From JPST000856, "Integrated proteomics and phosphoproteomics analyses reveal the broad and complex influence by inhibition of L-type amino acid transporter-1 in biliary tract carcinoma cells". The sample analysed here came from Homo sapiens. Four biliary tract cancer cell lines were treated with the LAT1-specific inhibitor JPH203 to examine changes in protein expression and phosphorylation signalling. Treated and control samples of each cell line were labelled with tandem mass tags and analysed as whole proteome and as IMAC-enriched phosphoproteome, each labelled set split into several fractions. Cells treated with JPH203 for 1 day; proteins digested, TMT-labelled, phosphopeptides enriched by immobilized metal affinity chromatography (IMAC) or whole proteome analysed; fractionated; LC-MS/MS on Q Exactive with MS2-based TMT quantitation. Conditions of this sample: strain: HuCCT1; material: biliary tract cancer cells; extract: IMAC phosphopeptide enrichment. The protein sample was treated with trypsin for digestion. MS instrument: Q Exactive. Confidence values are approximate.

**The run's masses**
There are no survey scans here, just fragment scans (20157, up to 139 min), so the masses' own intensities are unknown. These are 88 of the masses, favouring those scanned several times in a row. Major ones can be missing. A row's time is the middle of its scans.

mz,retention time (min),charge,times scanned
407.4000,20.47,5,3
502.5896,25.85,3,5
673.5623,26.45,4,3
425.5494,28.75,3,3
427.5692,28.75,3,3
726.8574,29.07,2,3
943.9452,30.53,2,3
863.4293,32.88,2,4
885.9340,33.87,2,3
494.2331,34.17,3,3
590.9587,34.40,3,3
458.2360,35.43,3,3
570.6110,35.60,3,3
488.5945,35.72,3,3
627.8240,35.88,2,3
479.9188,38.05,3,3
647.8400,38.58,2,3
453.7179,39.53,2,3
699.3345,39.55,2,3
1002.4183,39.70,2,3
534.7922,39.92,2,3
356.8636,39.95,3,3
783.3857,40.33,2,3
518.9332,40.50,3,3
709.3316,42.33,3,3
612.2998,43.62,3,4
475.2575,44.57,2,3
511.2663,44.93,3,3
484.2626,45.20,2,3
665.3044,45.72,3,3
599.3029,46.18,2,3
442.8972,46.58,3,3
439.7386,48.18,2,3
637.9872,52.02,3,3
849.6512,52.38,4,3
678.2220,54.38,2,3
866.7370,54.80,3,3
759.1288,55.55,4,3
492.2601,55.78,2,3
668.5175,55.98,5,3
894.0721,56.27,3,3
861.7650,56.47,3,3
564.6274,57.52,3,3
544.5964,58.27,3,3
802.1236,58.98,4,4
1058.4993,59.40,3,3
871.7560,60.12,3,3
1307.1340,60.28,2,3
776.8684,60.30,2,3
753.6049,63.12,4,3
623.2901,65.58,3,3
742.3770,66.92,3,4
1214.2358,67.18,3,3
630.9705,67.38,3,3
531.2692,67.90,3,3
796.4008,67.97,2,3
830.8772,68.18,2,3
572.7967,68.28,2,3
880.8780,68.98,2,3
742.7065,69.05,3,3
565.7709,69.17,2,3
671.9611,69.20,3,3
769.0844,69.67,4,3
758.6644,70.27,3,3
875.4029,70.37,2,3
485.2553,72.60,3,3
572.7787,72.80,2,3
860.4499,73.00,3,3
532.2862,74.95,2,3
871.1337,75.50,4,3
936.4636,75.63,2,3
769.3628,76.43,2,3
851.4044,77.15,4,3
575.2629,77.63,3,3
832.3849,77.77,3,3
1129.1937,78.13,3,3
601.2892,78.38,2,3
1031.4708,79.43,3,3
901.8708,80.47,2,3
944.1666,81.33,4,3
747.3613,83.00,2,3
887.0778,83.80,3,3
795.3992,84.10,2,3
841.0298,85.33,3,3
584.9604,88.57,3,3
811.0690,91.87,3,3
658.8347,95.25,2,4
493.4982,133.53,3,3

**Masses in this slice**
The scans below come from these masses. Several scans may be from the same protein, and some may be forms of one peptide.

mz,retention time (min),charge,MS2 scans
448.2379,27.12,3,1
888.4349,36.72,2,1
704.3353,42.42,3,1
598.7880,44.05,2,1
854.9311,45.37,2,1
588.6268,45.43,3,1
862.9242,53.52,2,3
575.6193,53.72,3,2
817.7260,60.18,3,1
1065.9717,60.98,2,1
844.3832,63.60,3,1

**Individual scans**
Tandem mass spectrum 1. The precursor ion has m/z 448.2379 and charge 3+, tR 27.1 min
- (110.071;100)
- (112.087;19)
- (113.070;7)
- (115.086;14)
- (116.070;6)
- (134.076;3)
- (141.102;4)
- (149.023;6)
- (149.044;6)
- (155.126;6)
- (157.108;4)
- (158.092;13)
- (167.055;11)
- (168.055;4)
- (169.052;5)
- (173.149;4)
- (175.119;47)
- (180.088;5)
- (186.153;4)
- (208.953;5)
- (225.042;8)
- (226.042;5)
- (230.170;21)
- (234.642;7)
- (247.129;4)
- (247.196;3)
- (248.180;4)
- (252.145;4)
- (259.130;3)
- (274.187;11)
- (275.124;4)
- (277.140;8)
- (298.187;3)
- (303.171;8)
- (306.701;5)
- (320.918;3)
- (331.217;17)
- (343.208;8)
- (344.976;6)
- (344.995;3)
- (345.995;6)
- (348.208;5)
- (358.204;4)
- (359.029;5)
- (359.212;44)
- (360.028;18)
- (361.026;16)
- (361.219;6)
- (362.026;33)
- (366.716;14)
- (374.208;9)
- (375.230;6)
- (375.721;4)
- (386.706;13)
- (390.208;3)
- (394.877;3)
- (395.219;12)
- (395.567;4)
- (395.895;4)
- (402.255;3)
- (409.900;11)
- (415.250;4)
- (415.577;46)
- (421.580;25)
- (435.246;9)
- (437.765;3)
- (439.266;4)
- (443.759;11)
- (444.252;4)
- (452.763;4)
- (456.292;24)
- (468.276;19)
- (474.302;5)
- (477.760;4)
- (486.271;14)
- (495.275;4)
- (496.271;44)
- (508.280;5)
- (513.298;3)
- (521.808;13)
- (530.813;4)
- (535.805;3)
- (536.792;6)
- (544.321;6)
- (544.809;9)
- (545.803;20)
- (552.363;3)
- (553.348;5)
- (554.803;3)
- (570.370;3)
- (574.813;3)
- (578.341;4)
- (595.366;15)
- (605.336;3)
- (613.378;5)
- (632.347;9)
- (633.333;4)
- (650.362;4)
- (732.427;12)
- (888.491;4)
Candidates:
* (+229.16)-EHHRLS(+79.97)VR [0.95]
From: Protein PIMREG (PIMREG, Q9BSJ6)
What each peak is: 175.12 y1, 274.19 y2, 359.21 b1, 496.27 b2, 633.33 b3, 395.22 b4^2, 157.11 y1-H2O, 158.09 y1-NH3, 343.21 y3-H3PO4, 456.29 y4-H3PO4, 306.70 y5-H3PO4^2, 375.23 y6-H3PO4^2, 443.76 y7-H3PO4^2, 386.71 b4-NH3^2, 486.27 b6-H3PO4^2, 535.81 b7-H3PO4^2, 331.22 a1, 468.28 a2, 605.34 a3, 415.58 precursor-H3PO4^3, 247.13 int. HH-CO, 275.12 int. HH, 110.07 Imm-H, 112.09 Imm-R-NH3, 230.17 whole tag

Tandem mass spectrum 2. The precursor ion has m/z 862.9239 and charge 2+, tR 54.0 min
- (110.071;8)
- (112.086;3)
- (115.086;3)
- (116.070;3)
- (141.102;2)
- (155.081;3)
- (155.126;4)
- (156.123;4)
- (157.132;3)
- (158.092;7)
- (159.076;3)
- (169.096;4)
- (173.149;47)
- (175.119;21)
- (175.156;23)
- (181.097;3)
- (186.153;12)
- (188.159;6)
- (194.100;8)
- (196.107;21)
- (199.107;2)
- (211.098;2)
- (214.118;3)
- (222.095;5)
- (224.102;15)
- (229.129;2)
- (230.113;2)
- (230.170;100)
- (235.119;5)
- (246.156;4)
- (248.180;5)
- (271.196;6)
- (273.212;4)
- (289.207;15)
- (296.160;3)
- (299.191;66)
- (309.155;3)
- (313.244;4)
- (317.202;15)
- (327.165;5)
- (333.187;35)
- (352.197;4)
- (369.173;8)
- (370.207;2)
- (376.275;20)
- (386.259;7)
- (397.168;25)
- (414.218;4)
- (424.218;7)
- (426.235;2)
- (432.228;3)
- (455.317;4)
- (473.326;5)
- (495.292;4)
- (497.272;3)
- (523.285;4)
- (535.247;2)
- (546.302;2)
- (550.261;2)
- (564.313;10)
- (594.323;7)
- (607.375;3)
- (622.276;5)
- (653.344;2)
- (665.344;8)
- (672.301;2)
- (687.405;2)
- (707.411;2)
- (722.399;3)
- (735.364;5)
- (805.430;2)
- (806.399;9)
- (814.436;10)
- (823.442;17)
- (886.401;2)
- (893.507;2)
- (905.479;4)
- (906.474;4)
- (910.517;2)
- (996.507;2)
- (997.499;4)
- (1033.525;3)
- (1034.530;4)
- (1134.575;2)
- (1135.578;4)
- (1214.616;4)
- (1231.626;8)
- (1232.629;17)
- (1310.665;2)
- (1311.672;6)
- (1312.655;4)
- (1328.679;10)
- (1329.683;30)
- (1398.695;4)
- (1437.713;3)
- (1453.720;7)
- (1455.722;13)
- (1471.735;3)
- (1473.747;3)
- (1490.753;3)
Candidates:
* (+229.16)-S(+79.97)PPTQVAISSDSAR [0.99]
From: Coiled-coil domain-containing protein 9B (CCDC9B, Q6ZUT6)
What each peak is: 175.12 y1, 246.16 y2, 333.19 y3, 535.25 y5, 622.28 y6, 735.36 y7, 806.40 y8, 1033.53 y10, 1134.58 y11, 1231.63 y12, 1328.68 y13, 397.17 b1, 158.09 y1-NH3, 229.13 y2-NH3, 1310.67 y13-H2O, 722.40 b5-H3PO4, 369.17 a1, 112.09 Imm-R-NH3, 230.17 whole tag

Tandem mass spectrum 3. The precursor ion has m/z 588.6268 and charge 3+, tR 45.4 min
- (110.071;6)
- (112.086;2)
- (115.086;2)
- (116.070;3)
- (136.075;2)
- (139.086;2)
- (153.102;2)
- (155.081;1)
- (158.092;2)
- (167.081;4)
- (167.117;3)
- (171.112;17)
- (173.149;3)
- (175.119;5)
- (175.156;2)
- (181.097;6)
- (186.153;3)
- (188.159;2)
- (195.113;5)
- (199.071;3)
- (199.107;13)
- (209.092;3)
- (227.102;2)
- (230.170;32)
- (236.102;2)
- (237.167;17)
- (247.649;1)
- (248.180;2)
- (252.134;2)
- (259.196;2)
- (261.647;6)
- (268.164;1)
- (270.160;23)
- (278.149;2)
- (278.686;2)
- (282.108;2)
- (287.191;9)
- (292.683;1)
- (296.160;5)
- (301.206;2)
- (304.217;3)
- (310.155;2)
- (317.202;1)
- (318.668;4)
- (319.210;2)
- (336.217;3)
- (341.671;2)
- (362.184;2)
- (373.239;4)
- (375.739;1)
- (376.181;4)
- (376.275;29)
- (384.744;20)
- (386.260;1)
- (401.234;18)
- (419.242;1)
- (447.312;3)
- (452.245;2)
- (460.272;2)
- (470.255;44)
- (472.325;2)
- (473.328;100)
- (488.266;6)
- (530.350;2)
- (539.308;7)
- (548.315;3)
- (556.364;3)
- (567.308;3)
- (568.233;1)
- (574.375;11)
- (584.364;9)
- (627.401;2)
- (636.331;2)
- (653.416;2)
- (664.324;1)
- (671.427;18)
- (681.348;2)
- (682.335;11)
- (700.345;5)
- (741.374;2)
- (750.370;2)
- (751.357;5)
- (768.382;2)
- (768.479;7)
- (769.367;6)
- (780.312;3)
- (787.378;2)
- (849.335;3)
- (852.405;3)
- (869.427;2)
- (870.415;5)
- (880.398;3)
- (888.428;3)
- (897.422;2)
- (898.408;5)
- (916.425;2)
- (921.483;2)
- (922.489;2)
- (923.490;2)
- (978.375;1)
Candidates:
* (+229.16)-GNSPN(+0.98)S(+79.97)EPPTPK(+229.16) [0.80]
* (+229.16)-GNS(+79.97)PNSEPPTPK(+229.16) at M+1 [0.05]
From: Protein PRRC2A (PRRC2A, P48634)
What each peak is (best match): 376.28 y1, 473.33 y2, 237.17 y2^2, 574.38 y3, 671.43 y4, 336.22 y4^2, 768.48 y5, 384.74 y5^2, 287.19 b1, 401.23 b2, 488.27 b3, 700.35 b5, 556.36 y3-H2O, 278.69 y3-H2O^2, 653.42 y4-H2O, 375.74 y5-H2O^2, 470.26 b3-H2O, 567.31 b4-H2O, 682.34 b5-H2O, 769.37 b6-H3PO4, 849.34 b6-H2O, 898.41 b7-H3PO4, 978.38 b7-H2O, 259.20 a1, 373.24 a2, 460.27 a3, 167.12 int. PP-CO, 171.11 int. PT-CO, 181.10 int. PT-H2O, 195.11 int. PP, 199.11 int. PT, 209.09 int. EP-H2O, 227.10 int. EP, 278.15 int. PPT-H2O, 296.16 int. PPT, 230.17 whole tag

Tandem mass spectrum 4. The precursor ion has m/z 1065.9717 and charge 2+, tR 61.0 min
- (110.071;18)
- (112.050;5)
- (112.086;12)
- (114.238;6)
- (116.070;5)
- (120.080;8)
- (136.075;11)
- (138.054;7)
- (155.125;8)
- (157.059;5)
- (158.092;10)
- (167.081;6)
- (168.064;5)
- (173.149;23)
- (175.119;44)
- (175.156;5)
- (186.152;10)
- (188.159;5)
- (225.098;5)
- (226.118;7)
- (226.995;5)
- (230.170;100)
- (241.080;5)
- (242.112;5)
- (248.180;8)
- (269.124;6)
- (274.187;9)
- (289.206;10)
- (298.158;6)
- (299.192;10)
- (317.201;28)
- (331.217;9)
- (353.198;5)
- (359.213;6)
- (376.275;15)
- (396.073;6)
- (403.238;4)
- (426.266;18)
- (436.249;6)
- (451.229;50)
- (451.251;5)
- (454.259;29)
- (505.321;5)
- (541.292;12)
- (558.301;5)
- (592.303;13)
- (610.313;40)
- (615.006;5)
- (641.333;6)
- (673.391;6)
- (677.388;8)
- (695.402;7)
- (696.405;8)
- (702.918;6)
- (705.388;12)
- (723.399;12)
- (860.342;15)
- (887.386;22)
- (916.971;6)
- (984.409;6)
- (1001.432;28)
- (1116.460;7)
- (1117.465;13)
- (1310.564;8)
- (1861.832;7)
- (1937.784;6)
Candidates:
* (+229.16)-SHSS(+79.97)LPPN(+0.98)NSYADFER [0.90]
From: Death-associated protein kinase 3 (DAPK3, O43293)
What each peak is: 175.12 y1, 451.23 y3, 887.39 y7, 1001.43 y8, 1116.46 y9, 1310.56 y11, 317.20 b1, 454.26 b2, 541.29 b3, 158.09 y1-NH3, 984.41 y8-NH3, 436.25 b2-H2O, 610.31 b4-H3PO4, 723.40 b5-H3PO4, 289.21 a1, 426.27 a2, 225.10 int. HS, 110.07 Imm-H, 112.09 Imm-R-NH3, 120.08 Imm-F, 136.08 Imm-Y, 230.17 whole tag

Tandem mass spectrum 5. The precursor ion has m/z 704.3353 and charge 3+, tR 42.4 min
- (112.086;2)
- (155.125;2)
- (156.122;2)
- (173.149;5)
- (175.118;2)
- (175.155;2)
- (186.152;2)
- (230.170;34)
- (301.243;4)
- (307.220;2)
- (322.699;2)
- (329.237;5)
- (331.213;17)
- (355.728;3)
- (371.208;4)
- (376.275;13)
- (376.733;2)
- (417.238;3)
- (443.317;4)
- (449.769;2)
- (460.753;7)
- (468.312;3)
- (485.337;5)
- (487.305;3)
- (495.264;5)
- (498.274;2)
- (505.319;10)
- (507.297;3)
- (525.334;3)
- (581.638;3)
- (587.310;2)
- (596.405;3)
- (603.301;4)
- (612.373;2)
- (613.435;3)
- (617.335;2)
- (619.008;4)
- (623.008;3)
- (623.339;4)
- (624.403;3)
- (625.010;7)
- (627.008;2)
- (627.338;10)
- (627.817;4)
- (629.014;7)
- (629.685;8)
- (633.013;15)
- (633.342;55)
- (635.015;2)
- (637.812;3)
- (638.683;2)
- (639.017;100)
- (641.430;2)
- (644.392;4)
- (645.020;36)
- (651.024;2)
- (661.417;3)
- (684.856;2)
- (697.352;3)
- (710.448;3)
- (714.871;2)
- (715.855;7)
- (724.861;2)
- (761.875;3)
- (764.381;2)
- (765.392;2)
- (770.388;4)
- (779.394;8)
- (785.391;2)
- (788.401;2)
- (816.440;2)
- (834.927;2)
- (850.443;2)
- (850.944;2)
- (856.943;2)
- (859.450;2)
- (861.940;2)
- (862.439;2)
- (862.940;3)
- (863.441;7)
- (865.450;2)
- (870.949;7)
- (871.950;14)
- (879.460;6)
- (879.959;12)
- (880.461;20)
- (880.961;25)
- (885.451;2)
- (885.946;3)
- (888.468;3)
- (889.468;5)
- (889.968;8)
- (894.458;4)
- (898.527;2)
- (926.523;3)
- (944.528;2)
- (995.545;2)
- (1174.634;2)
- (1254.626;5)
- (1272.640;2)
Candidates:
* (+229.16)-VRGVS(+79.97)SES(+79.97)SGDREK(+229.16) [0.90]
* (+229.16)-VRGVS(+79.97)SESS(+79.97)GDREK(+229.16) [0.05]
These differ only in where the modification sits.
From: Splicing factor 3B subunit 2 (SF3B2, Q13435)
What each peak is (best match): 376.28 y1, 505.32 y2, 661.42 y3, 331.21 y3^2, 417.24 y5^2, 460.75 y6^2, 329.24 b1, 485.34 b2, 641.43 b4, 487.31 y2-H2O, 644.39 y3-NH3, 322.70 y3-NH3^2, 816.44 y5-NH3, 495.26 y7-H3PO4^2, 603.30 y9-H3PO4^2, 468.31 b2-NH3, 525.33 b3-NH3, 624.40 b4-NH3, 710.45 b5-H3PO4, 355.73 b5-H3PO4^2, 926.52 b7-H3PO4, 301.24 a1, 613.44 a4, 112.09 Imm-R-NH3, 230.17 whole tag

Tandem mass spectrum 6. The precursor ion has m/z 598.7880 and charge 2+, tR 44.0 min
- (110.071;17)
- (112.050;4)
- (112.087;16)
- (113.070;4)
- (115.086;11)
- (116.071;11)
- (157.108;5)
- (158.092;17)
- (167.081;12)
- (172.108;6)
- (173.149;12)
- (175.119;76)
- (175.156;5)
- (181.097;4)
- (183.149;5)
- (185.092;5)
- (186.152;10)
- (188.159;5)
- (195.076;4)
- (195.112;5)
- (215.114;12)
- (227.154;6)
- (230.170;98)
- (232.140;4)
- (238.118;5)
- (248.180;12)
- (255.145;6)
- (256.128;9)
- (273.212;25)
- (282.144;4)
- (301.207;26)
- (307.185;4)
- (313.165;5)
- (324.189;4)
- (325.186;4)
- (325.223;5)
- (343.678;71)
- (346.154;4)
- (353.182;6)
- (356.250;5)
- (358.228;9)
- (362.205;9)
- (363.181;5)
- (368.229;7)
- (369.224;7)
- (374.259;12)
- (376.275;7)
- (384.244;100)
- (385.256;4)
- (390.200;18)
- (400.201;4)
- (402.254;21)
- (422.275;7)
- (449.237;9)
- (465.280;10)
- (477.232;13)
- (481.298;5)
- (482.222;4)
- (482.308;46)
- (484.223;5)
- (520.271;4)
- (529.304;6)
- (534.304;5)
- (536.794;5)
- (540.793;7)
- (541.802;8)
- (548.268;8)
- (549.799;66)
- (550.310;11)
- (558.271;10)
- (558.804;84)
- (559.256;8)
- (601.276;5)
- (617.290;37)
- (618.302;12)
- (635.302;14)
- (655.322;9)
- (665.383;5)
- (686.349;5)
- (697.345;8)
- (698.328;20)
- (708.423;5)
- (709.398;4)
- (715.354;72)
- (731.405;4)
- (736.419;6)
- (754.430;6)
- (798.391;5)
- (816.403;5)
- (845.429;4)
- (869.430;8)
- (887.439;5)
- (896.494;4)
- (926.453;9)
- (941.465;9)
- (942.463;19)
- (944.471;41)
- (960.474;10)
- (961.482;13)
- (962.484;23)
Candidates:
* (+229.16)-AT(+79.97)PPSAMGR [0.99]
From: Period circadian protein homolog 2 (PER2, O15055)
What each peak is: 175.12 y1, 232.14 y2, 363.18 y3, 618.30 y6, 715.35 y7, 301.21 b1, 482.22 b2, 157.11 y1-H2O, 158.09 y1-NH3, 215.11 y2-NH3, 346.15 y3-NH3, 601.28 y6-NH3, 697.35 y7-H2O, 698.33 y7-NH3, 798.39 y8-H3PO4, 384.24 b2-H3PO4, 481.30 b3-H3PO4, 665.38 b5-H3PO4, 736.42 b6-H3PO4, 273.21 a1, 549.80 precursor-H3PO4^2, 238.12 int. PSA-H2O, 256.13 int. PSA, 282.14 int. PPS, 353.18 int. PPSA, 484.22 int. PPSAM, 112.09 Imm-R-NH3, 230.17 whole tag

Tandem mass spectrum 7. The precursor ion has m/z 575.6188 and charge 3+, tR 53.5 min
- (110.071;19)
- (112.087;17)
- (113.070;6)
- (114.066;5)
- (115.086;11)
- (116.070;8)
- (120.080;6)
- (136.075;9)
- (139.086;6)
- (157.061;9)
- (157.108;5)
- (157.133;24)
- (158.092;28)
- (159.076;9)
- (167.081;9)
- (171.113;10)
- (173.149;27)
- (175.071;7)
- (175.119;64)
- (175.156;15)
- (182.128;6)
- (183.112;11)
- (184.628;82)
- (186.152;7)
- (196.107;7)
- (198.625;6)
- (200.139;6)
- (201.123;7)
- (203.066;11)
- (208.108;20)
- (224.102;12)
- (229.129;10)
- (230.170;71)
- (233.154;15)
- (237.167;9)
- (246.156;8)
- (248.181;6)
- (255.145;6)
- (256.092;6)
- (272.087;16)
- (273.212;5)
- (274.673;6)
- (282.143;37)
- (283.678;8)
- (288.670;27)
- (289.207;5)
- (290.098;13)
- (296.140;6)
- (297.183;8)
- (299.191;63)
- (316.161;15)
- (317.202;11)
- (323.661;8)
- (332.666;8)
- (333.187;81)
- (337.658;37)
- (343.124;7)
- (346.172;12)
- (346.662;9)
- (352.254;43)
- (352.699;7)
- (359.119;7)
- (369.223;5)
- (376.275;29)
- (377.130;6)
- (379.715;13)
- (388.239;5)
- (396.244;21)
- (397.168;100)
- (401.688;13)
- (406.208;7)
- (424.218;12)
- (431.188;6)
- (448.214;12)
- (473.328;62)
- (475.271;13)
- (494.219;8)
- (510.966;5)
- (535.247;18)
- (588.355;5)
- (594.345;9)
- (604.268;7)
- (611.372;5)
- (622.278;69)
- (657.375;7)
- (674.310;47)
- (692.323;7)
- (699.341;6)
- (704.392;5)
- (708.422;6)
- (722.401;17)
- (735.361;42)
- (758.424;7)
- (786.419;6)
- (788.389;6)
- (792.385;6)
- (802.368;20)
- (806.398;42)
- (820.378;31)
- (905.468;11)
Same neutral mass as scan 2, in a different charge state. The peaks in common include that scan's b1, y1, y2, y3, y5, y6, y7 and y8.
Candidates:
* (+229.16)-S(+79.97)PPTQVAISSDSAR [0.99]
From: Coiled-coil domain-containing protein 9B (CCDC9B, Q6ZUT6)
What each peak is: 175.12 y1, 246.16 y2, 333.19 y3, 448.21 y4, 535.25 y5, 622.28 y6, 735.36 y7, 806.40 y8, 905.47 y9, 397.17 b1, 494.22 b2, 692.32 b4, 820.38 b5, 157.11 y1-H2O, 158.09 y1-NH3, 229.13 y2-NH3, 316.16 y3-NH3, 431.19 y4-NH3, 604.27 y6-H2O, 788.39 y8-H2O, 396.24 b2-H3PO4, 594.35 b4-H3PO4, 674.31 b4-H2O, 722.40 b5-H3PO4, 802.37 b5-H2O, 792.39 a5, 272.09 int. SSD-H2O, 290.10 int. SSD, 377.13 int. SSDS, 424.22 int. PPTQ, 112.09 Imm-R-NH3, 230.17 whole tag

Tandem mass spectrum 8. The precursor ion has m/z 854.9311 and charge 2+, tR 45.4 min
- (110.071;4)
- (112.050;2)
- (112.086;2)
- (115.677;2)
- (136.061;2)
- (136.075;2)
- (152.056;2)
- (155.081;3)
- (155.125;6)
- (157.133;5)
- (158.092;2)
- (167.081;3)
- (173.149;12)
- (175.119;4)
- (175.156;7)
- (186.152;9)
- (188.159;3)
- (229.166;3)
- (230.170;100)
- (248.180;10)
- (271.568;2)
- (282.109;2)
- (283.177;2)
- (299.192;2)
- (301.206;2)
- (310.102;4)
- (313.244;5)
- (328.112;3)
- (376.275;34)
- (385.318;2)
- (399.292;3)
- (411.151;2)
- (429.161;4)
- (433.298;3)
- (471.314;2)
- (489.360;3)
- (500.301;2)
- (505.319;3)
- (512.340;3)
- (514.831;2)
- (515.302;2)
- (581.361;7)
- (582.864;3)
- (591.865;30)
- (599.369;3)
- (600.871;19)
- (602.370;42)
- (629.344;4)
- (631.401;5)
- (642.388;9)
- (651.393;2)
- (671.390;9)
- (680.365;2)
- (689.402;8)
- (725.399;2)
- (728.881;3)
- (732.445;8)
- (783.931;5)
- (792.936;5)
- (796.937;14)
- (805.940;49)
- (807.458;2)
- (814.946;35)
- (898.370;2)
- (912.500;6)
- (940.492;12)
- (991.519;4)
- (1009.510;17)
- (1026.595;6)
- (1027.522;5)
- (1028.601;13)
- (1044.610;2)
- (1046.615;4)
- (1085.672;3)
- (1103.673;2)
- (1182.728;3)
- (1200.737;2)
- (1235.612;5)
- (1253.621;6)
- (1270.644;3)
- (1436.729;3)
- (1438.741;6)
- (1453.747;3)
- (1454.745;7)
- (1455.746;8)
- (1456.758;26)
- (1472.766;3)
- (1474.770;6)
Candidates:
* (+229.16)-DS(+79.97)AK(+229.16)S(+79.97)PEK(+229.16) [0.75]
From: Target of Nesh-SH3 (ABI3BP, Q7Z7G0), if the peptide is right
What each peak is: 376.28 y1, 505.32 y2, 602.37 y3, 940.49 b4, 671.39 y4-H3PO4, 514.83 y5-H3PO4^2, 1009.51 b5-H3PO4, 1235.61 b7-H3PO4, 912.50 a4, 805.94 precursor-H3PO4^2, 230.17 whole tag

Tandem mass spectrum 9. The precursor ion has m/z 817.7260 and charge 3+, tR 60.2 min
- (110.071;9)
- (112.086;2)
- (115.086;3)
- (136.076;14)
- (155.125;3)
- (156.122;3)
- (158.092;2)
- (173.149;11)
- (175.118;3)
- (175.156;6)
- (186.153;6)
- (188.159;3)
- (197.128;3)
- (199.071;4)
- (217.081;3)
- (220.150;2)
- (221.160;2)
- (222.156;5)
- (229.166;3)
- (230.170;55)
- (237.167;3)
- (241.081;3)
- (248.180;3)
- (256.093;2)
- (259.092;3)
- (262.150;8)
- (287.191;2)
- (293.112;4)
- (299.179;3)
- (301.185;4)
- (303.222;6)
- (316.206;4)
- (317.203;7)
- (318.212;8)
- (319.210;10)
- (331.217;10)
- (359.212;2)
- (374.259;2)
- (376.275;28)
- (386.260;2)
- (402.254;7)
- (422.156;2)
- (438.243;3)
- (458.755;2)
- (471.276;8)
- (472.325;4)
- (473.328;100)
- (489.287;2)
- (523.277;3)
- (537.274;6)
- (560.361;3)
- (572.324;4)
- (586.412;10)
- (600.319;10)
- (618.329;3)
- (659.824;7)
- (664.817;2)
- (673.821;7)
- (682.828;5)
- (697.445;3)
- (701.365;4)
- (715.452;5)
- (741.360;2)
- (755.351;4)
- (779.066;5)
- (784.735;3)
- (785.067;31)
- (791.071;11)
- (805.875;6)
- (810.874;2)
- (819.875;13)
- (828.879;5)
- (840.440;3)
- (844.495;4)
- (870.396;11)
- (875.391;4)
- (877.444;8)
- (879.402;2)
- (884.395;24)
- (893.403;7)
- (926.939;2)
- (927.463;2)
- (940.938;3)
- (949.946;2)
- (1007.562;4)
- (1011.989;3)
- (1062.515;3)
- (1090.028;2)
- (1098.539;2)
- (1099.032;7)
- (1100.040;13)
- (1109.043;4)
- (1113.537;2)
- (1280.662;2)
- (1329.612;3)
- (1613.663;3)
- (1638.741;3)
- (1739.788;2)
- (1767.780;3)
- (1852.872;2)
Candidates:
* (+229.16)-TASETRS(+79.97)EGSEYEEIPK(+229.16) [0.65]
* (+229.16)-TASET(+79.97)RSEGSEYEEIPK(+229.16) [0.30]
These differ only in where the modification sits.
From: Protein PRRC2A (PRRC2A, P48634)
What each peak is (best match): 376.28 y1, 473.33 y2, 237.17 y2^2, 586.41 y3, 715.45 y4, 844.50 y5, 1007.56 y6, 1280.66 y9, 331.22 b1, 402.25 b2, 489.29 b3, 618.33 b4, 438.24 b6^2, 697.45 y4-H2O, 1011.99 y16-H3PO4^2, 471.28 b3-H2O, 600.32 b4-H2O, 701.37 b5-H2O, 537.27 b8-H3PO4^2, 673.82 b11-H3PO4^2, 755.35 b12-H3PO4^2, 1638.74 b13-H3PO4, 819.88 b13-H3PO4^2, 1767.78 b14-H3PO4, 884.40 b14-H3PO4^2, 940.94 b15-H3PO4^2, 303.22 a1, 374.26 a2, 785.07 precursor-H3PO4^3, 199.07 int. SE-H2O, 217.08 int. SE, 241.08 int. EE-H2O, 259.09 int. EE, 293.11 int. EY, 422.16 int. EYE, 112.09 Imm-R-NH3, 136.08 Imm-Y, 230.17 whole tag

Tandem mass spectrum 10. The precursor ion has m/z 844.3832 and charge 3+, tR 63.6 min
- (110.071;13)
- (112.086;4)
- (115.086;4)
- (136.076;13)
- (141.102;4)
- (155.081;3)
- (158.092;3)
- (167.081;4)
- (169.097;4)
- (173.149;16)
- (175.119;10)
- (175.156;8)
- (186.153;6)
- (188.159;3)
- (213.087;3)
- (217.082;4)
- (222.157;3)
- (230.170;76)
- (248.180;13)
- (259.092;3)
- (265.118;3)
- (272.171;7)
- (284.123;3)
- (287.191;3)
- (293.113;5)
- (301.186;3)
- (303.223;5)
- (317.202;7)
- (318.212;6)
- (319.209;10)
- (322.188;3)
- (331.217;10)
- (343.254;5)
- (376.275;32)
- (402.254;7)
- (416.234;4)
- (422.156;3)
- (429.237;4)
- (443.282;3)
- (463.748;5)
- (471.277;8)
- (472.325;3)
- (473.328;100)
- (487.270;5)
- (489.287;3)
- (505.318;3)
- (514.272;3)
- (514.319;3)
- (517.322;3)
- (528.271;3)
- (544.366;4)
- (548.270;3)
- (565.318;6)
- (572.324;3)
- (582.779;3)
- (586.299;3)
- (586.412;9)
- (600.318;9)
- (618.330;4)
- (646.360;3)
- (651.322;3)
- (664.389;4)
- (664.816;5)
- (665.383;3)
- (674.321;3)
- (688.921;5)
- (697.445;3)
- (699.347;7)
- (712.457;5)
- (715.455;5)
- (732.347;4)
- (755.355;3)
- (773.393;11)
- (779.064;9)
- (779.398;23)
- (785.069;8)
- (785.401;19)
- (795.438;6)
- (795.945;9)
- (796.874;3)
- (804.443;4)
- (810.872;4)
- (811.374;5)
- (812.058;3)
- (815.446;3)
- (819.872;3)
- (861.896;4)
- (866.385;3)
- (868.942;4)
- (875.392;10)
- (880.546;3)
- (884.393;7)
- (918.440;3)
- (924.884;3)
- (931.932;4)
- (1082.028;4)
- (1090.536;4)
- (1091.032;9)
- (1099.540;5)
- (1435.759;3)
Candidates:
* (+229.16)-TASET(+79.97)RSEGSEY(+79.97)EEIPK(+229.16) [0.30]
* (+229.16)-TASET(+79.97)RSEGS(+79.97)EYEEIPK(+229.16) [0.30]
* (+229.16)-TASET(+79.97)RS(+79.97)EGSEYEEIPK(+229.16) [0.25]
* (+229.16)-TASETRSEGS(+79.97)EY(+79.97)EEIPK(+229.16) [0.05]
These differ only in where the modification sits.
From: Protein PRRC2A (PRRC2A, P48634)
What each peak is (best match): 376.28 y1, 473.33 y2, 586.41 y3, 715.46 y4, 331.22 b1, 402.25 b2, 489.29 b3, 618.33 b4, 697.45 y4-H2O, 471.28 b3-H2O, 600.32 b4-H2O, 429.24 b6-H3PO4^2, 303.22 a1, 112.09 Imm-R-NH3, 136.08 Imm-Y, 230.17 whole tag

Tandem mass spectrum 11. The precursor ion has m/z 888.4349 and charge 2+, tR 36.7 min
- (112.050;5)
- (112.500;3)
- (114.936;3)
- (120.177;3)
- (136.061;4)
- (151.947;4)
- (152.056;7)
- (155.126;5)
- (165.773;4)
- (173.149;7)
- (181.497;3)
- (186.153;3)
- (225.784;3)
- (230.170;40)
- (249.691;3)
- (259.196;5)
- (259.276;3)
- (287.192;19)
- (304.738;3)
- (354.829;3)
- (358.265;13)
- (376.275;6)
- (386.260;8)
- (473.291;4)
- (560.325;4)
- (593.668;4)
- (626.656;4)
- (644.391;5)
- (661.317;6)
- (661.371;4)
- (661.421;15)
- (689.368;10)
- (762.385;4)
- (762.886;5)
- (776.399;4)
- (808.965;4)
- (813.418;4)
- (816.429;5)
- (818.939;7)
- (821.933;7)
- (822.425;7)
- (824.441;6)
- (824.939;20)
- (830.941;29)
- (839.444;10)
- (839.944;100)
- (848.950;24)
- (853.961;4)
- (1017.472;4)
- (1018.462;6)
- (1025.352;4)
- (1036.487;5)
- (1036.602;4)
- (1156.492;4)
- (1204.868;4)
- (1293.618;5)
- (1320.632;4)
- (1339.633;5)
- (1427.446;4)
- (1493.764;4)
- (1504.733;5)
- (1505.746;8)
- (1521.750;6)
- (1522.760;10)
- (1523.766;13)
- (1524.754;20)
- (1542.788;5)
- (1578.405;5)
Candidates:
* (+229.16)-GVSSESS(+79.97)GDREK(+229.16) [0.90]
* (+229.16)-GVSSES(+79.97)SGDREK(+229.16) [0.10]
These differ only in where the modification sits.
From: Splicing factor 3B subunit 2 (SF3B2, Q13435)
What each peak is (best match): 376.28 y1, 661.42 y3, 287.19 b1, 386.26 b2, 473.29 b3, 560.33 b4, 689.37 b5, 776.40 b6, 644.39 y3-NH3, 1017.47 b9-H3PO4, 259.20 a1, 358.27 a2, 661.37 a5, 839.44 precursor-H3PO4^2, 230.17 whole tag

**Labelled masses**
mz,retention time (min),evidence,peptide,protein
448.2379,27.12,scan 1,(+229.16)-EHHRLS(+79.97)VR,PIMREG
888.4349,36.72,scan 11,(+229.16)-GVSSESS(+79.97)GDREK(+229.16) (site uncertain),SF3B2
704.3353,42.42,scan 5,(+229.16)-VRGVS(+79.97)SES(+79.97)SGDREK(+229.16) (site uncertain),SF3B2
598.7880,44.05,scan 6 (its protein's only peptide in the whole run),(+229.16)-AT(+79.97)PPSAMGR,PER2 (rests on one peptide)
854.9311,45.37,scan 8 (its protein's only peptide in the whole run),(+229.16)-DS(+79.97)AK(+229.16)S(+79.97)PEK(+229.16) (uncertain),"ABI3BP, if the peptide is right (rests on one peptide)"
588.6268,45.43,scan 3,(+229.16)-GNSPN(+0.98)S(+79.97)EPPTPK(+229.16) (modification uncertain),PRRC2A
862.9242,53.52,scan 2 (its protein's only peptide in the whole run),(+229.16)-S(+79.97)PPTQVAISSDSAR,CCDC9B (rests on one peptide)
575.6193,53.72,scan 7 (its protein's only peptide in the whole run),(+229.16)-S(+79.97)PPTQVAISSDSAR,CCDC9B (rests on one peptide)
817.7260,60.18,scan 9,(+229.16)-TASETRS(+79.97)EGSEYEEIPK(+229.16) (site uncertain),PRRC2A
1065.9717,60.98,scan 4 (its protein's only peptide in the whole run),(+229.16)-SHSS(+79.97)LPPN(+0.98)NSYADFER,DAPK3 (rests on one peptide)
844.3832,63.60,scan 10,(+229.16)-TASET(+79.97)RSEGSEY(+79.97)EEIPK(+229.16) (site uncertain),PRRC2A

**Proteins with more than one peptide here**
- Scans 3, 9 and 10: 2 peptides of Protein PRRC2A (PRRC2A, P48634). These scans cover residues 378-389 and 1083-1099 of its 2157 residues.
- Scans 5 and 11: 2 peptides of Splicing factor 3B subunit 2 (SF3B2, Q13435). These scans cover residues 339-352 of its 895 residues.